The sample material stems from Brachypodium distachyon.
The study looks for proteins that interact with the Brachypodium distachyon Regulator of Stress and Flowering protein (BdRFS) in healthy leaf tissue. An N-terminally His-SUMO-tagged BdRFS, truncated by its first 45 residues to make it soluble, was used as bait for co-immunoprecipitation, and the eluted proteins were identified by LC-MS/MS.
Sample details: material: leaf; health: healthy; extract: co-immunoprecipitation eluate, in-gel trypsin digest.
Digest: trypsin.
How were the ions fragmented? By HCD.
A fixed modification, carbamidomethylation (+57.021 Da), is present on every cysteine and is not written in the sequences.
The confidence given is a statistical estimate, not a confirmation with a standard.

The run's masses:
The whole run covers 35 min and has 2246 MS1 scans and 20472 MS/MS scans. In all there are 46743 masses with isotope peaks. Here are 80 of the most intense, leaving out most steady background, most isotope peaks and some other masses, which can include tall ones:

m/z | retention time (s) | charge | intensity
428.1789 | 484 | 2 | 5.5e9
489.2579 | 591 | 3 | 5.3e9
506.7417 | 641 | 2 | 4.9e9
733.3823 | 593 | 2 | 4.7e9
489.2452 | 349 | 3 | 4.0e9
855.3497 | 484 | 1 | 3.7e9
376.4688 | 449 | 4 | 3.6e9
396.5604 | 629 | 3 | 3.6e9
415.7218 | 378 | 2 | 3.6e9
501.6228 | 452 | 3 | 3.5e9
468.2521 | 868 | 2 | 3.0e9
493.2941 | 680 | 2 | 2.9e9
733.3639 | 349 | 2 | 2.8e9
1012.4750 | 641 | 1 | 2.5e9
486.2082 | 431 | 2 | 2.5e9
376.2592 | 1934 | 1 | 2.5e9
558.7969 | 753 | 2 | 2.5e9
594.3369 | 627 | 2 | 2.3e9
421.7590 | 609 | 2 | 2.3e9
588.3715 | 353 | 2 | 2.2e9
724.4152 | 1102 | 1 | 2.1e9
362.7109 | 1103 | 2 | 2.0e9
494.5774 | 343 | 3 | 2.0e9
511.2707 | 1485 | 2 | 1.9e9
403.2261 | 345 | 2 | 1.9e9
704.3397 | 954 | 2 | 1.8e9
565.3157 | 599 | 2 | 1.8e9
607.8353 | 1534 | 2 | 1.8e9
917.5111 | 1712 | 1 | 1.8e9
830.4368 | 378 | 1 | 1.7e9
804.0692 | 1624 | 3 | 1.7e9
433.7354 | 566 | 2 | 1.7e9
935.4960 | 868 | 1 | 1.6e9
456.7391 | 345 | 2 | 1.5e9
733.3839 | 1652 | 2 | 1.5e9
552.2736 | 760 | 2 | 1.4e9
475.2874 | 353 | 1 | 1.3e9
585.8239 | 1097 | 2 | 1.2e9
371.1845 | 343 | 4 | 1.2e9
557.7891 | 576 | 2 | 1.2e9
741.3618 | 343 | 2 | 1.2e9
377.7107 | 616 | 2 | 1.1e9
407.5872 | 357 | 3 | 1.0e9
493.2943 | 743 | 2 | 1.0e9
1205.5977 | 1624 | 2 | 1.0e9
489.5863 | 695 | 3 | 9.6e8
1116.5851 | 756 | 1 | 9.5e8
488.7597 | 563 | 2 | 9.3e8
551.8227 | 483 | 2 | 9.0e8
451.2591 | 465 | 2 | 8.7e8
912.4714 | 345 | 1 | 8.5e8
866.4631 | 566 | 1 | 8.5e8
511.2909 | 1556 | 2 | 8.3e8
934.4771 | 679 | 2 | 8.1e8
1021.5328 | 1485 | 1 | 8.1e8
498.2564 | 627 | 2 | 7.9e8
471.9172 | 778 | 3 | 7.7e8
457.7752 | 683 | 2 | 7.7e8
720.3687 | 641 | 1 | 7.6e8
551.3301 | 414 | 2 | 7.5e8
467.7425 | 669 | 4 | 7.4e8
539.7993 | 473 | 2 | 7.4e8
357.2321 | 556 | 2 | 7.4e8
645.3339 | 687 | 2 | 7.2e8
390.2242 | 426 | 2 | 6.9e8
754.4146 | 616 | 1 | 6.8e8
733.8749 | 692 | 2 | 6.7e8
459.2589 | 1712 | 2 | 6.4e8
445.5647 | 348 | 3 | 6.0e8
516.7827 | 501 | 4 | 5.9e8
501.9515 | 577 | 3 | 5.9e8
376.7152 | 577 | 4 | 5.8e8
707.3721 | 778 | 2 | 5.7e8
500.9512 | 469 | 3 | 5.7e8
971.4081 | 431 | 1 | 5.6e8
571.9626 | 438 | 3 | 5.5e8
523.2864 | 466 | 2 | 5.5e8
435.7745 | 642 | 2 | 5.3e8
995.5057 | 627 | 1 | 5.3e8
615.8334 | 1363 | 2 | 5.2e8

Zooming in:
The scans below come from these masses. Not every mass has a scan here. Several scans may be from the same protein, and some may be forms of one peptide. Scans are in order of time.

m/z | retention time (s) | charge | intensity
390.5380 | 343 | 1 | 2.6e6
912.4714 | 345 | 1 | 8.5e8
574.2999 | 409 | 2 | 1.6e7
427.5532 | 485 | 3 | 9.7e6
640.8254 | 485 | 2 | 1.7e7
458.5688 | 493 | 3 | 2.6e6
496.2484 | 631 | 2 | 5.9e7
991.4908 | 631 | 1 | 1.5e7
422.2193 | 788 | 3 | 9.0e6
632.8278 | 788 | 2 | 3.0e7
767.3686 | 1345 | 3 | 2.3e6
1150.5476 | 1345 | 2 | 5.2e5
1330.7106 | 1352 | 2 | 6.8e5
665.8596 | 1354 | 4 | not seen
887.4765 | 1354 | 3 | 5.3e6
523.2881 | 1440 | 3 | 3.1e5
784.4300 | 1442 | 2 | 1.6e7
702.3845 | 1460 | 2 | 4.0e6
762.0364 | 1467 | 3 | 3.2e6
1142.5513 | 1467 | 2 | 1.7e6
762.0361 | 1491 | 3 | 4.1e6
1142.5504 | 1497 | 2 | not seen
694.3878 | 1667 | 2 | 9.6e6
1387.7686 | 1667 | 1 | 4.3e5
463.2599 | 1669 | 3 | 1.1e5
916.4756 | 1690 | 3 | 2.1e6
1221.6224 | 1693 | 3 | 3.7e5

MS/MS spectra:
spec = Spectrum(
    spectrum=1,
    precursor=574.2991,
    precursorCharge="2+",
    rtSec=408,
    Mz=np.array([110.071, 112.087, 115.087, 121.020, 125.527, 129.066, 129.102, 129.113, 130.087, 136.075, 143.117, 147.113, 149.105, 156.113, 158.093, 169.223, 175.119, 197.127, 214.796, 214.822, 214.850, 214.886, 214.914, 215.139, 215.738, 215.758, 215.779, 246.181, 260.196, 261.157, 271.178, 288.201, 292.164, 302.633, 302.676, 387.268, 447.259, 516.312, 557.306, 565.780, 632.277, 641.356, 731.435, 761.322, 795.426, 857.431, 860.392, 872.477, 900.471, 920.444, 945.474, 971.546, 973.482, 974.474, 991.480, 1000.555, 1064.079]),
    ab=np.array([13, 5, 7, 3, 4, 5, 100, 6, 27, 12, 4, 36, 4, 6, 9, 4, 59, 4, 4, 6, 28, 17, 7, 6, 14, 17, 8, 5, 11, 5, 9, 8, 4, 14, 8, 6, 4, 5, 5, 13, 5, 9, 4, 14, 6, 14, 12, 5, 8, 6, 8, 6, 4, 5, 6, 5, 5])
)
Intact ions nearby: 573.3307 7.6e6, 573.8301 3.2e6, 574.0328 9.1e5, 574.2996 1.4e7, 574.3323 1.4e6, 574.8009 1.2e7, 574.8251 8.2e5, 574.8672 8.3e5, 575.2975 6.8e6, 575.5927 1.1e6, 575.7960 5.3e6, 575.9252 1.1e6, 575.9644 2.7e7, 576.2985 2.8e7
Peptide call: RAGSMEEVLR (high)
From: glycerate dehydrogenase (BRADI_3g00330v3, A0A0Q3J335)
Annotation: Imm-R-NH3 (112.087), a1 (129.113), y1-NH3 (158.093), y1 (175.119), y2-NH3 (271.178), y2 (288.201), y3 (387.268), y4 (516.312), precursor-NH3++ (565.780), b6 (632.277), b7 (761.322), b8 (860.392), y8 (920.444), a9 (945.474), b9 (973.482), y9-NH3 (974.474), y9 (991.480)

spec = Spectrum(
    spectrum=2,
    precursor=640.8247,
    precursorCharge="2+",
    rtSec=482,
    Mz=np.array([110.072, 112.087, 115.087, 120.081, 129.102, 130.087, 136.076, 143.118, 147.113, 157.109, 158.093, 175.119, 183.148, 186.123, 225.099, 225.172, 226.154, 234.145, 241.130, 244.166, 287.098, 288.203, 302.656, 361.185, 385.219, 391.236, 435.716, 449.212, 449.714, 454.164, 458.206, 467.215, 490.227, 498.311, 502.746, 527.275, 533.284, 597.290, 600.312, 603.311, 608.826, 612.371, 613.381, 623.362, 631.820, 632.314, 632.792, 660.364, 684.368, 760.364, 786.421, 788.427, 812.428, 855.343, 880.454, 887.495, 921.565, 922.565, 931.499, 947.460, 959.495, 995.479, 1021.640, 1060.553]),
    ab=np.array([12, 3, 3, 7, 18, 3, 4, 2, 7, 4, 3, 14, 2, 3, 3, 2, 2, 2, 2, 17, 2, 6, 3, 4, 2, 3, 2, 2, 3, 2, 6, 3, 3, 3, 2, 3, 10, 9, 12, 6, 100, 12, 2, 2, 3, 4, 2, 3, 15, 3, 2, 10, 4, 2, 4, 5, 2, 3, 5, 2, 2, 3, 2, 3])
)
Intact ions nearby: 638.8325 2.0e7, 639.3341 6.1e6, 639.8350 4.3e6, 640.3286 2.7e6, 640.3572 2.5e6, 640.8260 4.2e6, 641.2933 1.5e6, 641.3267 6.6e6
Peptide call: RIVEADQFM(ox)R (high)
From: glycerate dehydrogenase (BRADI_3g00330v3, A0A0Q3J335)
Annotation: Imm-R-NH3 (112.087), Imm-F (120.081), y1-H2O (157.109), y1-NH3 (158.093), y1 (175.119), y4-CH4SO (533.284), precursor-CH4SO++ (608.826), precursor-H2O++ (631.820), precursor-NH3++ (632.314), b6 (684.368), b7 (812.428), a8 (931.499), y8-CH4SO (947.460), b8 (959.495)

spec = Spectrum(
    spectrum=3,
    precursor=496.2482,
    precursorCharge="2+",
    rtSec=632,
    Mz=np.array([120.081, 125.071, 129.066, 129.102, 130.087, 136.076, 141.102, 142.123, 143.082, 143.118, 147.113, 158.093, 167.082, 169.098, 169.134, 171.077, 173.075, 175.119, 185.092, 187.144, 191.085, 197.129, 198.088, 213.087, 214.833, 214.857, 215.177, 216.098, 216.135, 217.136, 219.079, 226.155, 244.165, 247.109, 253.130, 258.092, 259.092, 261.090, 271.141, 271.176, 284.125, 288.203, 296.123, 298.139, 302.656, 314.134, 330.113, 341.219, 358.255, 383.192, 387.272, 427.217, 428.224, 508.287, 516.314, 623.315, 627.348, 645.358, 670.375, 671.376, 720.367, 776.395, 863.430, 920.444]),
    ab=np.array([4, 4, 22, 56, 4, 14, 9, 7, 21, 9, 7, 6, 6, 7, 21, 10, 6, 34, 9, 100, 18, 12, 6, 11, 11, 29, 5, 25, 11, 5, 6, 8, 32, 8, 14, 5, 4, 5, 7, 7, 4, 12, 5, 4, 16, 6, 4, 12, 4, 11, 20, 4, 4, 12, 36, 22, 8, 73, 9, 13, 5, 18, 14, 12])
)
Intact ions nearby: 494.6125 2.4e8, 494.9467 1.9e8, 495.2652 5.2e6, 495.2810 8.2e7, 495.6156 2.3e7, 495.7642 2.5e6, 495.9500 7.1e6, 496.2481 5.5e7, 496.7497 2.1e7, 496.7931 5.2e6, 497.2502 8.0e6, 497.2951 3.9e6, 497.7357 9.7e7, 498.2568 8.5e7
Compared with scan 1, this peptide measures about 156.10 Da lighter. The peaks in common include that scan's y1, y2, y3, y4 and y8.
Peptide call: AGSMEEVLR (high)
From: glycerate dehydrogenase (BRADI_3g00330v3, A0A0Q3J335)
Annotation: b2 (129.066), y1-NH3 (158.093), y1 (175.119), b3-H2O (198.088), b3 (216.098), y2-NH3 (271.176), y2 (288.203), y3 (387.272), y4 (516.314), y5-H2O (627.348), y5 (645.358), y6 (776.395), y7 (863.430), y8 (920.444)

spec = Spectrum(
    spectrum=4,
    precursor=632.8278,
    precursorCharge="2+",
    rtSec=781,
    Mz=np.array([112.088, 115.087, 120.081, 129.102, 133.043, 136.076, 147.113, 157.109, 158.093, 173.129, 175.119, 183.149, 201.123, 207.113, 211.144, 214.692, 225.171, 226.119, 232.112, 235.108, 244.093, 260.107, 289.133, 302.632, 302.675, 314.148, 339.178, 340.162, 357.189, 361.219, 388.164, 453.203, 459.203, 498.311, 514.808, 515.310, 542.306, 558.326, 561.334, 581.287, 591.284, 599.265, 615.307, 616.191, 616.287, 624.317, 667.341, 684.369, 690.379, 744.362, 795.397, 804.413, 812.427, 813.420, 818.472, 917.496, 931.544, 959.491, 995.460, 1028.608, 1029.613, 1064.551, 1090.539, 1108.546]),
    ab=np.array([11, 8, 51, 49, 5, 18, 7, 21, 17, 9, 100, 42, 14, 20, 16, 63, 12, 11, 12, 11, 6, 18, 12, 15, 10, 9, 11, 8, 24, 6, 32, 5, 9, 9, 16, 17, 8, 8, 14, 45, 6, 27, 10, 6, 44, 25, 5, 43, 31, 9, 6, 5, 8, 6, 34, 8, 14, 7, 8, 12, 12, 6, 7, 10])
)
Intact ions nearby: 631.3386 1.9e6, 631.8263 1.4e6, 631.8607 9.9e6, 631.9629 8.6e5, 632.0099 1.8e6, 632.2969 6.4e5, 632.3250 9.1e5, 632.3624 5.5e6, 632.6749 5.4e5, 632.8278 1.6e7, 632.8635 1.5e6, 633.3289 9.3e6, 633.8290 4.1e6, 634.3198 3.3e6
Compared with scan 2, this peptide measures about 15.99 Da lighter. Recurring here: scan 2's b6, b7, b8 and y1.
Peptide call: RIVEADQFMR (high)
From: glycerate dehydrogenase (BRADI_3g00330v3, A0A0Q3J335)
Annotation: Imm-R-NH3 (112.088), Imm-F (120.081), y1-H2O (157.109), y1-NH3 (158.093), y1 (175.119), y2-NH3 (289.133), y4 (581.287), precursor-NH3++ (624.317), b6-NH3 (667.341), b6 (684.369), b7-NH3 (795.397), b7 (812.427), b8 (959.491), y8 (995.460), b9 (1090.539), y9 (1108.546)

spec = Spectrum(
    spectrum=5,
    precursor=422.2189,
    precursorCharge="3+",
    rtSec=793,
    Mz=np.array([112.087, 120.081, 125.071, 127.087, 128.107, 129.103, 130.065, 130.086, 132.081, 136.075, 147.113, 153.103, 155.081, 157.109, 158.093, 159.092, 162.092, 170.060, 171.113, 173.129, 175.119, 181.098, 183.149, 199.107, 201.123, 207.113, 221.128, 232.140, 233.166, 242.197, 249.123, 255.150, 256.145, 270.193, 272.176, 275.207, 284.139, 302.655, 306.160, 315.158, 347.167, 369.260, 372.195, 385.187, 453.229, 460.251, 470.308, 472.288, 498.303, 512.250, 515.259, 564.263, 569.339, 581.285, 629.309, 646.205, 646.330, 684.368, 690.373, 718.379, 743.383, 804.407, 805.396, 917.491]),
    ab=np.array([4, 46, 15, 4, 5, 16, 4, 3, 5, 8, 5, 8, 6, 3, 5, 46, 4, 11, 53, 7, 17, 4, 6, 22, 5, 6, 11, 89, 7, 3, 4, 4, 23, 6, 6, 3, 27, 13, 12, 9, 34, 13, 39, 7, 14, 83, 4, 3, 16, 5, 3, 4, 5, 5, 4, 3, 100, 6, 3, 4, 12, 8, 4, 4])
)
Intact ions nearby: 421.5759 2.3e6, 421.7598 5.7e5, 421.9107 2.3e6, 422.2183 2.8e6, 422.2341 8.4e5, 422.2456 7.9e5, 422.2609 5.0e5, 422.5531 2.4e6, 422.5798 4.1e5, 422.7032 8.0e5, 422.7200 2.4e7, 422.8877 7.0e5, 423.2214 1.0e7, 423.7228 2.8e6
The same neutral mass as scan 4, in a different charge state and at about the same time. The peaks in common include that scan's b6, y1 and y4.
Peptide call: RIVEADQFMR (fairly high)
From: glycerate dehydrogenase (BRADI_3g00330v3, A0A0Q3J335)
Annotation: Imm-R-NH3 (112.087), Imm-F (120.081), b2-NH3++ (127.087), y1-H2O (157.109), y1-NH3 (158.093), y1 (175.119), a2 (242.197), b2 (270.193), y2 (306.160), b3 (369.260), y3 (453.229), a4 (470.308), b4 (498.303), y4-NH3 (564.263), b5 (569.339), y4 (581.285), b6 (684.368)

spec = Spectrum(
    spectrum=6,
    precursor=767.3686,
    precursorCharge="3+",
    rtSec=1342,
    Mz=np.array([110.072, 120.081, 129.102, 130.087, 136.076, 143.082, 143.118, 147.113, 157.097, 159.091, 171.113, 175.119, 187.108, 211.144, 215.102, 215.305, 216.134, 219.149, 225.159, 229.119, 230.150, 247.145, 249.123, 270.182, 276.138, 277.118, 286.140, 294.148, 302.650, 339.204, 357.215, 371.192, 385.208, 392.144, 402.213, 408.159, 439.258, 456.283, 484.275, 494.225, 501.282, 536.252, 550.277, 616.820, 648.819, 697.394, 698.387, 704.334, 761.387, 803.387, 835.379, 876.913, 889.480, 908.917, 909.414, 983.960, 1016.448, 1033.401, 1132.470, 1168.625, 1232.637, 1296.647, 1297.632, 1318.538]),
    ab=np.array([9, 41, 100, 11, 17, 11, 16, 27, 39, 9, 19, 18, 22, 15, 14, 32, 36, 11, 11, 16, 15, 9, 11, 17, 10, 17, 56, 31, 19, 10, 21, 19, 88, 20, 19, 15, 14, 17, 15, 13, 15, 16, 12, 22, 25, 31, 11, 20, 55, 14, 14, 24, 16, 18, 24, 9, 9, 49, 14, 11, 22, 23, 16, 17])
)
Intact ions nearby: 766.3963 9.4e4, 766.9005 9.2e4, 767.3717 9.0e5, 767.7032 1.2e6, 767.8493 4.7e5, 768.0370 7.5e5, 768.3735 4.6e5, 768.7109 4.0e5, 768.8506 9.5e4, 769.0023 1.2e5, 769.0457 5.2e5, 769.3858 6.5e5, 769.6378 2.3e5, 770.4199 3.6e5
Peptide call: VGLDVFEDEPYM(ox)KPGLAEM(ox)K (high)
From: glycerate dehydrogenase (BRADI_3g00330v3, A0A0Q3J335)
Annotation: Imm-F (120.081), a2 (129.102), y1-NH3 (130.087), Imm-Y (136.076), internal GL-CO (143.118), y1 (147.113), b2 (157.097), internal GL (171.113), internal DV-CO (187.108), internal DV (215.102), internal VF-CO (219.149), internal LD (229.119), y2-CH4SO (230.150), internal VF (247.145), b3 (270.182), y2-H2O (276.138), y2-NH3 (277.118), internal GLD (286.140), y2 (294.148), internal PGLA (339.204), a4 (357.215), internal GLAE (371.192), b4 (385.208), internal FED (392.144), internal PYM(ox) (408.159), a5 (456.283), b5 (484.275), y4 (494.225), internal PYM(ox)K (536.252), y11-CH4SO++ (616.820), y11++ (648.819), y12-H2O++ (704.334), y7 (761.387), y14++ (835.379), y15-CH4SO++ (876.913), y8 (889.480), y15++ (908.917), y15++ isotope (909.414), y11-CH4SO (1232.637), y11 (1296.647)

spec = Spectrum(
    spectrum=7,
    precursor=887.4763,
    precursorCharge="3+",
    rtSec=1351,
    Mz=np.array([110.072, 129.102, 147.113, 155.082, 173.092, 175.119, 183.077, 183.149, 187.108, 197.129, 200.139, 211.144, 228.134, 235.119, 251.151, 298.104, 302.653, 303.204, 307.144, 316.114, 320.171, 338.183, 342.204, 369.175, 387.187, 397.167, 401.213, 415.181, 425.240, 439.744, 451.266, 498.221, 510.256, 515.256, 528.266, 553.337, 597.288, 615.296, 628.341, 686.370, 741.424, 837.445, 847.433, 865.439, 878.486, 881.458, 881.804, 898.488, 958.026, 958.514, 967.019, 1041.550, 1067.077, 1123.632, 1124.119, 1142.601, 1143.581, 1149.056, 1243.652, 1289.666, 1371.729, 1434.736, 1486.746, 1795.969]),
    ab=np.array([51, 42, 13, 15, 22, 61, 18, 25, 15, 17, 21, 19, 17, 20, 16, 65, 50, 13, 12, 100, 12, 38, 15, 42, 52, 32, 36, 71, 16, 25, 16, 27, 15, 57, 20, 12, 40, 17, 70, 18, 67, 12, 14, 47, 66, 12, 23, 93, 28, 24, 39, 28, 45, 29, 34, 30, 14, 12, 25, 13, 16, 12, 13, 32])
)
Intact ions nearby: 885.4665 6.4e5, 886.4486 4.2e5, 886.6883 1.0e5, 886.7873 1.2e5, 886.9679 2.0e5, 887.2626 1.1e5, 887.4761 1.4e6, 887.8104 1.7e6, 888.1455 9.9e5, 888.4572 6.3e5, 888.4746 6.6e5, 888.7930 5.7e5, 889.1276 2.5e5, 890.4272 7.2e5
Peptide call: EADVISLHPVLDKTTYHLINPER (high)
From: glycerate dehydrogenase (BRADI_3g00330v3, A0A0Q3J335)
Annotation: Imm-H (110.072), a2 (173.092), y1 (175.119), b2-H2O (183.077), internal PV (197.129), internal IN-CO (200.139), internal IN (228.134), internal HP (235.119), internal LH (251.151), b3-H2O (298.104), b3 (316.114), internal SLH-H2O (320.171), internal SLH (338.183), a4 (387.187), b4-H2O (397.167), y3 (401.213), b4 (415.181), internal PVLD (425.240), y7++ (439.744), internal ISLH (451.266), b5-H2O (510.256), y4 (515.256), b5 (528.266), internal PVLDK (553.337), b6-H2O (597.288), b6 (615.296), y5 (628.341), y11++ (686.370), y6 (741.424), a8 (837.445), b8-H2O (847.433), b8 (865.439), y7 (878.486), precursor-H2O+++ (881.458), precursor-NH3+++ (881.804), y15++ (898.488), y16-H2O++ (958.026), y16-NH3++ (958.514), y16++ (967.019), y8 (1041.550), y18++ (1067.077), y19++ (1123.632), y9 (1142.601), y10 (1243.652), b12 (1289.666), y11 (1371.729), y12 (1486.746), y15 (1795.969)

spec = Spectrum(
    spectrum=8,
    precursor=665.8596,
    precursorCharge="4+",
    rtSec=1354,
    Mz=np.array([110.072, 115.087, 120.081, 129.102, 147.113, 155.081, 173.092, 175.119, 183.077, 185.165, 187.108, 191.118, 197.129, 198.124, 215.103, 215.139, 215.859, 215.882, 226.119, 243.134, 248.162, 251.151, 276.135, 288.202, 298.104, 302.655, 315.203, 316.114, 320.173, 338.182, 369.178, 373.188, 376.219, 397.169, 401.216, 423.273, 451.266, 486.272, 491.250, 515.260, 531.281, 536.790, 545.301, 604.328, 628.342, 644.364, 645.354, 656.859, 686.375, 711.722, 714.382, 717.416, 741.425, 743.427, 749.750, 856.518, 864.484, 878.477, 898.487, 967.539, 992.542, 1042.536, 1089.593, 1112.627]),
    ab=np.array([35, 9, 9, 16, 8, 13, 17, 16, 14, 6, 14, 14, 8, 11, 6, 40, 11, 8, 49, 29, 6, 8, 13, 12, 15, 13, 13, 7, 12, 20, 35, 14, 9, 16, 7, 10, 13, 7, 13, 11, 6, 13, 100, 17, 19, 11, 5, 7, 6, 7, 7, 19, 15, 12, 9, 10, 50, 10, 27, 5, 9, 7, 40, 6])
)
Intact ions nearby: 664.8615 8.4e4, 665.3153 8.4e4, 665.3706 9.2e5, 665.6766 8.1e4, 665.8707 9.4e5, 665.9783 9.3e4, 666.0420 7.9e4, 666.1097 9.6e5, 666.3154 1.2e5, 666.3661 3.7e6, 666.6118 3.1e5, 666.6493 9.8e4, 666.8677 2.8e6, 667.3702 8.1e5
Same neutral mass as scan 7, in a different charge state and at about the same time. Recurring here: that scan's y1, y3, y4, y5, y6, y7, y11++ and y15++.
Peptide call: EADVISLHPVLDKTTYHLINPER (high)
From: glycerate dehydrogenase (BRADI_3g00330v3, A0A0Q3J335)
Annotation: Imm-H (110.072), a2 (173.092), y1 (175.119), b2-H2O (183.077), b3-H2O (298.104), b3 (316.114), internal SLH-H2O (320.173), internal SLH (338.182), b4-H2O (397.169), y3 (401.216), internal ISLH (451.266), y4 (515.260), b10++ (531.281), y5 (628.342), y11++ (686.375), y18+++ (711.722), y6 (741.425), y7 (878.477), y15++ (898.487)
Likely interfering peptide: LEPQFLLDQTK, charge 2, m/z 666.37; its peaks: y1 (147.113), b2 (243.134), y2 (248.162), y3 (376.219), y4 (491.250), y5 (604.328), y6 (717.416), y7 (864.484), y8 (992.542), y9 (1089.593)

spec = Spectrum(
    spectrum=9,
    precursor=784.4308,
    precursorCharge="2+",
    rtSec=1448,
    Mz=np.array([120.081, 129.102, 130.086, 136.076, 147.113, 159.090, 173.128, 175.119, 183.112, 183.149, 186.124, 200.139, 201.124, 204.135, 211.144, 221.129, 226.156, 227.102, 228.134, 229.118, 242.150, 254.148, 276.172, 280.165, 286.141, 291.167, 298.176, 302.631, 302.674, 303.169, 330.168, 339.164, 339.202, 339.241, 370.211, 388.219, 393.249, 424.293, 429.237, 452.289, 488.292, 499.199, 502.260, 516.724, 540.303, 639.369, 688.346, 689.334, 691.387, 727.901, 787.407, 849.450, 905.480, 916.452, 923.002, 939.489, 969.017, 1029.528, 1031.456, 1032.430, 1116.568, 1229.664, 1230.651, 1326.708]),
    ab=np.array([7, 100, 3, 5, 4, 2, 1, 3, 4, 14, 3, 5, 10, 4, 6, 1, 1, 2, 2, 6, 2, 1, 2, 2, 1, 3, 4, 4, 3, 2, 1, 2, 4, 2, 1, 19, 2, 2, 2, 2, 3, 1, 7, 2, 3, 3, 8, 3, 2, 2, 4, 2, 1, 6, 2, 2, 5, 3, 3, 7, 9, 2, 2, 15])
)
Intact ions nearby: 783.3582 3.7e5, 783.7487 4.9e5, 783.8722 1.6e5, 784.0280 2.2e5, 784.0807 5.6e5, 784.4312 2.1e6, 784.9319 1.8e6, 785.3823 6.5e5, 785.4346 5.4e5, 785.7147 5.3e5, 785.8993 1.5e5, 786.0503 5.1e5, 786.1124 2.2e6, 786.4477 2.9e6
Peptide call: (ac)-AKPISIEVWNPSGK (high)
From: glycerate dehydrogenase (BRADI_3g00330v3, A0A0Q3J335)
Annotation: y1-H2O (129.102), y1-NH3 (130.086), y1 (147.113), Imm-W (159.090), y2-H2O (186.124), y2 (204.135), b2 (242.150), internal PIS-H2O (280.165), y3 (291.167), internal PIS (298.176), internal SIE (330.168), b3 (339.202), internal KPI (339.241), y4-H2O (370.211), y4 (388.219), a4 (424.293), internal SIEV (429.237), b4 (452.289), y5 (502.260), internal PISIE (540.303), internal PISIEV (639.369), y6 (688.346), y13++ (727.901), y7 (787.407), y8 (916.452), y9 (1029.528), y10 (1116.568), y11 (1229.664), y12 (1326.708)

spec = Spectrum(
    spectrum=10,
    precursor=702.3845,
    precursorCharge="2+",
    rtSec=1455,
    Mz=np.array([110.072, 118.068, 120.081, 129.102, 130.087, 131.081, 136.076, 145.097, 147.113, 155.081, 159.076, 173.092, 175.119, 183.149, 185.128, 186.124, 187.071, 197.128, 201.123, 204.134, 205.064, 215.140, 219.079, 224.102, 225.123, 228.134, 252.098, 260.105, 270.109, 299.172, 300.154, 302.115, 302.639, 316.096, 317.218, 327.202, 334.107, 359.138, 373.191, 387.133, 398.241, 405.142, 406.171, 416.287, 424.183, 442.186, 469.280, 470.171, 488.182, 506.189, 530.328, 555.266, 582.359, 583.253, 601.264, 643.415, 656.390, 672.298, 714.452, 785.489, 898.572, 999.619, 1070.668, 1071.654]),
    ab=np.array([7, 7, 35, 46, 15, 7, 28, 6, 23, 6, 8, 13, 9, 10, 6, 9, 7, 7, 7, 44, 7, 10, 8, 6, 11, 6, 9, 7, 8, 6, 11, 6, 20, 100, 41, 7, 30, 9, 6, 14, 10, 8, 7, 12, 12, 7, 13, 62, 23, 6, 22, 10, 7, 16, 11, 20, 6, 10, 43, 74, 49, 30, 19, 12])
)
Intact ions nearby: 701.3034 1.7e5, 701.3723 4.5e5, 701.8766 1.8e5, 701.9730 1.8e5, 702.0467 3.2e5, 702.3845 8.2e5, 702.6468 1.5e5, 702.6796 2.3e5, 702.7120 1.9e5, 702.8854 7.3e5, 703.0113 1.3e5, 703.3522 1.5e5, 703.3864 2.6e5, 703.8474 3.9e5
Peptide call: EGM(ox)ATLAALNVLGK (high)
From: glycerate dehydrogenase (BRADI_3g00330v3, A0A0Q3J335)
Annotation: y1-H2O (129.102), y1-NH3 (130.087), internal AT-CO (145.097), y1 (147.113), internal AT-H2O (155.081), a2 (159.076), internal AT (173.092), internal LA (185.128), y2-H2O (186.124), b2 (187.071), internal TL-H2O (197.128), y2 (204.134), internal GM(ox) (205.064), internal TL (215.140), internal M(ox)A (219.079), internal LN (228.134), b3-CH4SO (270.109), internal ALN (299.172), b3-H2O (316.096), y3 (317.218), internal LNV (327.202), b3 (334.107), b4-H2O (387.133), internal ALNV (398.241), b4 (405.142), y4 (416.287), b5-H2O (488.182), b5 (506.189), y5 (530.328), b6-H2O (601.264), y6 (643.415), b7-H2O (672.298), y7 (714.452), y8 (785.489), y9 (898.572), y10 (999.619)

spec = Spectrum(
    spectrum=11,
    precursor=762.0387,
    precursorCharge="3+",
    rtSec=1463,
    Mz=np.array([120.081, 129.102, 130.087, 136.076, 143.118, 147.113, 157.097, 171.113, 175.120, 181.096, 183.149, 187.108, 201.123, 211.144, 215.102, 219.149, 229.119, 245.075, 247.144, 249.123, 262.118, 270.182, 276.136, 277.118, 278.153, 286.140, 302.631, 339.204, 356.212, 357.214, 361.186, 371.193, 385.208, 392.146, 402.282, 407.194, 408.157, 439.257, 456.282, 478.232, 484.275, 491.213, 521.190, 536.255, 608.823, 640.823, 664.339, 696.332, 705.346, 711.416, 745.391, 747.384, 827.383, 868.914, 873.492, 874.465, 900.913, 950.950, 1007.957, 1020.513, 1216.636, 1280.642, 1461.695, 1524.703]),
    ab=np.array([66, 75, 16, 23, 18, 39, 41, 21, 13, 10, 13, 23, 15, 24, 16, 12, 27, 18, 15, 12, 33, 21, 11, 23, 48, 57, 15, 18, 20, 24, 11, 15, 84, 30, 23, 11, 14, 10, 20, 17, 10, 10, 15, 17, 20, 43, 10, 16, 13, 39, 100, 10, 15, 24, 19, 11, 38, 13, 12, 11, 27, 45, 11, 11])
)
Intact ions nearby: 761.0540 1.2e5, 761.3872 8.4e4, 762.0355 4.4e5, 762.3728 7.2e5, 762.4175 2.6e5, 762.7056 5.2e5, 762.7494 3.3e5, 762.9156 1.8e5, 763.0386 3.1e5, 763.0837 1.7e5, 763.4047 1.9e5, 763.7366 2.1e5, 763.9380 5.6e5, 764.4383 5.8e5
Against scan 6, the neutral mass is about 15.99 Da lighter. The peaks in common include scan 6's b2, b3, b4, b5 and y1. Moved by the same mass: scan 6's y2 to 278.153, y4 to 478.232, y7 to 745.391, y8 to 873.492, y11 to 1280.642.
Peptide call: VGLDVFEDEPYM(ox)KPGLAEMK (high)
From: glycerate dehydrogenase (BRADI_3g00330v3, A0A0Q3J335)
Annotation: Imm-F (120.081), a2 (129.102), y1-NH3 (130.087), Imm-Y (136.076), internal GL-CO (143.118), y1 (147.113), b2 (157.097), internal GL (171.113), internal DV-CO (187.108), internal LD-CO (201.123), internal DV (215.102), internal VF-CO (219.149), internal LD (229.119), internal ED (245.075), internal VF (247.144), internal FE-CO (249.123), b3 (270.182), internal M(ox)K (276.136), internal FE (277.118), y2 (278.153), internal GLD (286.140), internal PGLA (339.204), a4 (357.214), internal GLAE (371.193), b4 (385.208), internal FED (392.146), y3 (407.194), internal PYM(ox) (408.157), a5 (456.282), y4 (478.232), b5 (484.275), internal DVFE (491.213), internal FEDE (521.190), internal PYM(ox)K (536.255), y11-CH4SO++ (608.823), y11++ (640.823), y12-H2O++ (696.332), y12++ (705.346), y7 (745.391), y14++ (827.383), y15-CH4SO++ (868.914), y8 (873.492), y15++ (900.913), y17++ (1007.957), y9 (1020.513), y11-CH4SO (1216.636), y11 (1280.642), y13 (1524.703)

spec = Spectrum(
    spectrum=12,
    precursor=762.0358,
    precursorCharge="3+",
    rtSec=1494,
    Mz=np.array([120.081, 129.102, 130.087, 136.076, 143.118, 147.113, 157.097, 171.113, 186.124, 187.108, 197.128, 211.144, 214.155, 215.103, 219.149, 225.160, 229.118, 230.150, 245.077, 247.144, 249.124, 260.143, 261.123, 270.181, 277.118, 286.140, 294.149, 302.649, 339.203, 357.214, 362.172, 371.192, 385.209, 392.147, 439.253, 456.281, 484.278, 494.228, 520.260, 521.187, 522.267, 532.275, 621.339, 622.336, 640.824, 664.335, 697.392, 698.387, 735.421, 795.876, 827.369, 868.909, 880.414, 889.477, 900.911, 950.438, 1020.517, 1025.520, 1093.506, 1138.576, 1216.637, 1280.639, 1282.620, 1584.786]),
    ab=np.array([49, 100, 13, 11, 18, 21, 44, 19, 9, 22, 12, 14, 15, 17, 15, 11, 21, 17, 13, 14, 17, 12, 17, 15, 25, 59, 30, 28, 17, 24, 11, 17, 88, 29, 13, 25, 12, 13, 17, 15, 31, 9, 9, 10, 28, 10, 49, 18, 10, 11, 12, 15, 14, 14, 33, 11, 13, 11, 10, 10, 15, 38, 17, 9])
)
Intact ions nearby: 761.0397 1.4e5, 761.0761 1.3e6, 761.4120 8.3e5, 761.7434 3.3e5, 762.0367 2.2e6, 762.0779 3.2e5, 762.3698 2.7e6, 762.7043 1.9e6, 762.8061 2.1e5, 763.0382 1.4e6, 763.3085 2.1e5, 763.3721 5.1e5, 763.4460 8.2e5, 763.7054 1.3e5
Same precursor as scan 11. A modification may sit on another residue here, which would move the fragments between the two sites. Shared peaks include scan 11's b4, b5, y1, y9, y11, y11++, y14++ and y15++.
Peptide call: VGLDVFEDEPYMKPGLAEM(ox)K (high)
From: glycerate dehydrogenase (BRADI_3g00330v3, A0A0Q3J335)
Annotation: Imm-F (120.081), a2 (129.102), y1-NH3 (130.087), Imm-Y (136.076), internal GL-CO (143.118), y1 (147.113), b2 (157.097), internal GL (171.113), internal DV-CO (187.108), internal DV (215.103), internal VF-CO (219.149), internal LD (229.118), y2-CH4SO (230.150), internal ED (245.077), internal VF (247.144), internal MK (260.143), internal PY (261.123), b3 (270.181), y2-NH3 (277.118), internal GLD (286.140), y2 (294.149), internal PGLA (339.203), a4 (357.214), internal DVF (362.172), internal GLAE (371.192), b4 (385.209), internal FED (392.147), a5 (456.281), b5 (484.278), y4 (494.228), internal PYMK (520.260), internal FEDE (521.187), y11++ (640.824), y6 (664.335), y7-CH4SO (697.392), y14++ (827.369), y15-CH4SO++ (868.909), y8 (889.477), y15++ (900.911), y16++ (950.438), y9 (1020.517), y11-CH4SO (1216.637), y11 (1280.639)

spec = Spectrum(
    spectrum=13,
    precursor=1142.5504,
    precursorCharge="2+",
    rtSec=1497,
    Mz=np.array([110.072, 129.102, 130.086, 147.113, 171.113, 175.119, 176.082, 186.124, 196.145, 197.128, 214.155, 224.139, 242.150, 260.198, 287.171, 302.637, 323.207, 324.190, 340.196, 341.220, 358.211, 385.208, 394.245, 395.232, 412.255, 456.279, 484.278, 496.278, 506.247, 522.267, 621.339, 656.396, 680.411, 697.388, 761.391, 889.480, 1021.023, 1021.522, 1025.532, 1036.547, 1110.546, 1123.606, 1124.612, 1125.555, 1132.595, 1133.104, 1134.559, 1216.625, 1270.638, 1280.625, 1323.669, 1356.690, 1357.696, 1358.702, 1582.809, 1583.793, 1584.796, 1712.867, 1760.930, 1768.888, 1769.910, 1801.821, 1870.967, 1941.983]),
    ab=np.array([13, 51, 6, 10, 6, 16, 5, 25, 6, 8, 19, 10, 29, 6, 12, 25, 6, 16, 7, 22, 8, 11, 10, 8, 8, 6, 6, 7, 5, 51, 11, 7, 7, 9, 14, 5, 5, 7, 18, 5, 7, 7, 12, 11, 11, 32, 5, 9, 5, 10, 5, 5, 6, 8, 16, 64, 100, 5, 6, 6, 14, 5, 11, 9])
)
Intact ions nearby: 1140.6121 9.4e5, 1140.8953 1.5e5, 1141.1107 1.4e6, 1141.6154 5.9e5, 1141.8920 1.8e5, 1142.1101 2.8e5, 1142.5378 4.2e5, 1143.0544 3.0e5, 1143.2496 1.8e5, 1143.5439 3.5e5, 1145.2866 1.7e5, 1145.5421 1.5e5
The same neutral mass as scan 12, in a different charge state and at about the same time. Shared peaks include that scan's b4, b5, y1, y8 and y11.
Peptide call: VGLDVFEDEPYMKPGLAEM(ox)K (fairly high)
From: glycerate dehydrogenase (BRADI_3g00330v3, A0A0Q3J335)
Annotation: a2 (129.102), y1-NH3 (130.086), y1 (147.113), b4 (385.208), a5 (456.279), b5 (484.278), y7-CH4SO (697.388), y7 (761.391), y8 (889.480), precursor-CH4SO++ (1110.546), y11 (1280.625)

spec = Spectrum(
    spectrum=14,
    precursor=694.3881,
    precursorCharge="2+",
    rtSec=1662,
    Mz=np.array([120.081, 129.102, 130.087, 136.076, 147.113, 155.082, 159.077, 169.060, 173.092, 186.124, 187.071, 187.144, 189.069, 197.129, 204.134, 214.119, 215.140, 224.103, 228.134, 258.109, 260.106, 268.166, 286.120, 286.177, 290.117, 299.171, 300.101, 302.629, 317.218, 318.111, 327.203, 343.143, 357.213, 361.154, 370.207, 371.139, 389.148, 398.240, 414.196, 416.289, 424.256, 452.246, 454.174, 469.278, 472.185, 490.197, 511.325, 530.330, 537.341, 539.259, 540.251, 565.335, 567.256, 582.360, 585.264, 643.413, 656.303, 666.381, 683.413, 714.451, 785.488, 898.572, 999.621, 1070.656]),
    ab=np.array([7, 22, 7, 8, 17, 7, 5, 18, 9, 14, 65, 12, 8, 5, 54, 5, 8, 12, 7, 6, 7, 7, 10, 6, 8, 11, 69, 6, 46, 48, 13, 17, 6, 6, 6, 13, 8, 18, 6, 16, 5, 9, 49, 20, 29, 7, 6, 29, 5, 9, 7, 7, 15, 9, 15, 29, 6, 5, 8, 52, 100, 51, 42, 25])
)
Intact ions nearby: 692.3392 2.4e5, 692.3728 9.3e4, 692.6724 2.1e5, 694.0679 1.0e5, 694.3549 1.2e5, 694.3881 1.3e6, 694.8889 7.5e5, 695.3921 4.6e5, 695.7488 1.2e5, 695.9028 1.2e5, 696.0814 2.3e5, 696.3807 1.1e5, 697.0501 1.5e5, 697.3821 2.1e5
Relative to scan 10, this peptide measures about 15.99 Da lighter. The peaks in common include scan 10's y3, y4, y5, y6, y7, y8, y9 and y10. Moved by the same mass: scan 10's b3 to 318.111, b4 to 389.148, b5 to 490.197.
Peptide call: EGMATLAALNVLGK (high)
From: glycerate dehydrogenase (BRADI_3g00330v3, A0A0Q3J335)
Annotation: y1-H2O (129.102), y1-NH3 (130.087), y1 (147.113), internal AT-H2O (155.082), a2 (159.077), b2-H2O (169.060), internal AT (173.092), y2-H2O (186.124), b2 (187.071), internal TL-CO (187.144), internal GM (189.069), internal TL-H2O (197.129), y2 (204.134), internal NV (214.119), internal TL (215.140), internal LN (228.134), internal GMA (260.106), internal ATL-H2O (268.166), internal ATL (286.177), a3 (290.117), internal ALN (299.171), b3-H2O (300.101), y3 (317.218), b3 (318.111), internal LNV (327.203), internal ATLA (357.213), a4 (361.154), internal AALN (370.207), b4-H2O (371.139), b4 (389.148), internal ALNV (398.240), y4 (416.289), b5-H2O (472.185), b5 (490.197), y5 (530.330), b6-H2O (585.264), y6 (643.413), b7-H2O (656.303), y7 (714.451), y8 (785.488), y9 (898.572), y10 (999.621), y11 (1070.656)

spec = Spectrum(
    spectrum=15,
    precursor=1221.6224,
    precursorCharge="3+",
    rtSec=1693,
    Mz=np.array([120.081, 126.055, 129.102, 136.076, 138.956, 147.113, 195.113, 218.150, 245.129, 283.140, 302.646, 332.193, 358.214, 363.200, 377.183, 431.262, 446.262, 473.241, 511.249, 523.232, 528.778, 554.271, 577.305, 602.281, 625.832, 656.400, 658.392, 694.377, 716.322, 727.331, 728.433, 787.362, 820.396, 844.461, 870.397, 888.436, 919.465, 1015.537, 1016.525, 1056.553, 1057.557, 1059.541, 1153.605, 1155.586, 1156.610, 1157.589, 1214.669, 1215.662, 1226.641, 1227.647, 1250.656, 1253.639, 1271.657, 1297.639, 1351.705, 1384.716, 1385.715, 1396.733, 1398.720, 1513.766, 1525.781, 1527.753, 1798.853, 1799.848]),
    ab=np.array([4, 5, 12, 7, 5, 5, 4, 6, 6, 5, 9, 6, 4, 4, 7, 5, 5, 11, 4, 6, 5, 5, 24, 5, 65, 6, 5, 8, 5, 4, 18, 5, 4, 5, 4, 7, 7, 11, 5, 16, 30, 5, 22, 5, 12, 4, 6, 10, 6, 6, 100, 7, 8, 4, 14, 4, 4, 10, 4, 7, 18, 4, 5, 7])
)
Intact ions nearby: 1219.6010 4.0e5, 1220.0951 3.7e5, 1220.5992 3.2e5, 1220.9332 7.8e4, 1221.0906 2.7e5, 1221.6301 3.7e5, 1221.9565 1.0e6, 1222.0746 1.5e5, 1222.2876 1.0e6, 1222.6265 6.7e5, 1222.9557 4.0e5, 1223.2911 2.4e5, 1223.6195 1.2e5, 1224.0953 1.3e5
Peptide call: IKGYPVWGNPNAVEPFLDENATPPPACPSIVNAK (fairly high)
From: glycerate dehydrogenase (BRADI_3g00330v3, A0A0Q3J335)
Annotation: Imm-F (120.081), y1-H2O (129.102), Imm-Y (136.076), y1 (147.113), internal PP (195.113), y2 (218.150), internal PF (245.129), internal PNA (283.140), y3 (332.193), internal PFL (358.214), internal PPPA (363.200), y4 (431.262), internal VEPF (473.241), internal PNAVE (511.249), internal PPPAC (523.232), y10++ (528.778), internal PVWGN (554.271), y11++ (577.305), internal PFLDE (602.281), y12++ (625.832), b6 (658.392), internal PFLDEN (716.322), y7 (728.433), b9 (1015.537), y10 (1056.553), y11 (1153.605), b11 (1226.641), b11 isotope (1227.647), y12 (1250.656), y13 (1351.705), b13 (1396.733), b14 (1525.781)

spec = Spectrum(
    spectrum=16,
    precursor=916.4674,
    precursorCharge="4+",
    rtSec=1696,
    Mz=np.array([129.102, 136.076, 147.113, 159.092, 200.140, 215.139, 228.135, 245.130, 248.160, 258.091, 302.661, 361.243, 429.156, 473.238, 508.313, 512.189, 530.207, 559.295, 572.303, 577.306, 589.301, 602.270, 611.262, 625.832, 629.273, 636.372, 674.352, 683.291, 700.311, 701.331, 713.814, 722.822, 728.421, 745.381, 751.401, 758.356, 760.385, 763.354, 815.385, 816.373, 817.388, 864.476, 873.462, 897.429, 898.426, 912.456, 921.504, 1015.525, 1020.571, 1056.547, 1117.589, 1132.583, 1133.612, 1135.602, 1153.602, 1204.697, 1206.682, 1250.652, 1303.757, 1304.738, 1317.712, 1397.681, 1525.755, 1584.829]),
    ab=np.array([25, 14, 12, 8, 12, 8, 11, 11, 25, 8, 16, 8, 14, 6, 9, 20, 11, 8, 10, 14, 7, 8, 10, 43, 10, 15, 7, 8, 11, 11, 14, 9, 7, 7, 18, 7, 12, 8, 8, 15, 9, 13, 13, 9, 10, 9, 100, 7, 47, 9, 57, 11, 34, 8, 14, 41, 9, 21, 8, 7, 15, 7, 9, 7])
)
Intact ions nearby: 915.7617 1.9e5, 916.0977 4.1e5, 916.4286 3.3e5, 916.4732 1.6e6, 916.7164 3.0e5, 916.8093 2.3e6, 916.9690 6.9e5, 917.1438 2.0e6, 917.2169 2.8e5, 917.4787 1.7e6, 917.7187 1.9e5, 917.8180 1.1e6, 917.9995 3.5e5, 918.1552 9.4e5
The same neutral mass as scan 15, in a different charge state and at about the same time. Shared peaks include that scan's b14, y1, y7, y10, y11, y11++, y12 and y12++.
Peptide call: IKGYPVWGNPNAVEPFLDENATPPPACPSIVNAK (low)
From: glycerate dehydrogenase (BRADI_3g00330v3, A0A0Q3J335), if the peptide is right
Annotation: y1-H2O (129.102), Imm-Y (136.076), y1 (147.113), Imm-W (159.092), y2-H2O (200.140), y11++ (577.306), y12++ (625.832), y7 (728.421), y15-NH3++ (760.385), b9 (1015.525), y10 (1056.547), y11-H2O (1135.602), y11 (1153.602), y12 (1250.652), b14 (1525.755)
Likely interfering peptide: KQESVEDVPCGNTVALVGLDQFITK, charge 3, m/z 916.47; its peaks: y2 (248.160), y3 (361.243), b4 (473.238), y4 (508.313), b5 (572.303), y5 (636.372), y6 (751.401), b7 (816.373), y7 (864.476), y8 (921.504), y9 (1020.571), y11 (1204.697), y12 (1303.757)

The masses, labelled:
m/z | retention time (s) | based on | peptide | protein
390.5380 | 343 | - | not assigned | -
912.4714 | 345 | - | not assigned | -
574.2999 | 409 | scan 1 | RAGSMEEVLR | glycerate dehydrogenase (A0A0Q3J335)
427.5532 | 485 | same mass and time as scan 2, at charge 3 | RIVEADQFM(ox)R | glycerate dehydrogenase (A0A0Q3J335)
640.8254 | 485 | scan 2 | RIVEADQFM(ox)R | glycerate dehydrogenase (A0A0Q3J335)
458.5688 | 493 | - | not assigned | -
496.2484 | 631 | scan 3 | AGSMEEVLR | glycerate dehydrogenase (A0A0Q3J335)
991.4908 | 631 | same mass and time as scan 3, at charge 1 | AGSMEEVLR | glycerate dehydrogenase (A0A0Q3J335)
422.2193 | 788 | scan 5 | RIVEADQFMR | glycerate dehydrogenase (A0A0Q3J335)
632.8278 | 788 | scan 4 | RIVEADQFMR | glycerate dehydrogenase (A0A0Q3J335)
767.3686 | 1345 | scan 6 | VGLDVFEDEPYM(ox)KPGLAEM(ox)K | glycerate dehydrogenase (A0A0Q3J335)
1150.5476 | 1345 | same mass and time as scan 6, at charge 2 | VGLDVFEDEPYM(ox)KPGLAEM(ox)K | glycerate dehydrogenase (A0A0Q3J335)
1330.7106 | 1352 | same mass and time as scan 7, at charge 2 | EADVISLHPVLDKTTYHLINPER | glycerate dehydrogenase (A0A0Q3J335)
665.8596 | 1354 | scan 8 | EADVISLHPVLDKTTYHLINPER | glycerate dehydrogenase (A0A0Q3J335)
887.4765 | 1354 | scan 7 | EADVISLHPVLDKTTYHLINPER | glycerate dehydrogenase (A0A0Q3J335)
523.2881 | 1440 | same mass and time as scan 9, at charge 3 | (ac)-AKPISIEVWNPSGK | glycerate dehydrogenase (A0A0Q3J335)
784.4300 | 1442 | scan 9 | (ac)-AKPISIEVWNPSGK | glycerate dehydrogenase (A0A0Q3J335)
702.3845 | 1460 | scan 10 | EGM(ox)ATLAALNVLGK | glycerate dehydrogenase (A0A0Q3J335)
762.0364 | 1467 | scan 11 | VGLDVFEDEPYM(ox)KPGLAEMK | glycerate dehydrogenase (A0A0Q3J335)
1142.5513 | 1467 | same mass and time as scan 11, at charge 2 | VGLDVFEDEPYM(ox)KPGLAEMK | glycerate dehydrogenase (A0A0Q3J335)
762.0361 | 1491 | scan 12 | VGLDVFEDEPYMKPGLAEM(ox)K | glycerate dehydrogenase (A0A0Q3J335)
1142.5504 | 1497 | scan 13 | VGLDVFEDEPYMKPGLAEM(ox)K | glycerate dehydrogenase (A0A0Q3J335)
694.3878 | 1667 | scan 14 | EGMATLAALNVLGK | glycerate dehydrogenase (A0A0Q3J335)
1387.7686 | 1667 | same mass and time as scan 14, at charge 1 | EGMATLAALNVLGK | glycerate dehydrogenase (A0A0Q3J335)
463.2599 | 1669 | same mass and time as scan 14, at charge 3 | EGMATLAALNVLGK | glycerate dehydrogenase (A0A0Q3J335)
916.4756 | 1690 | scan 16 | IKGYPVWGNPNAVEPFLDENATPPPACPSIVNAK (uncertain) | glycerate dehydrogenase (A0A0Q3J335), if the peptide is right
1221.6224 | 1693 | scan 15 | IKGYPVWGNPNAVEPFLDENATPPPACPSIVNAK | glycerate dehydrogenase (A0A0Q3J335)

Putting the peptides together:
- Scans 1, 2, 3, 4, 5, 6, 7, 8, 9, 10, 11, 12, 13, 14 and 15: 8 peptides of glycerate dehydrogenase (BRADI_3g00330v3, A0A0Q3J335). These scans cover residues 2-15, 137-146, 226-258, 294-313 and 330-377 of its 379 residues. Scan 16 may belong here too.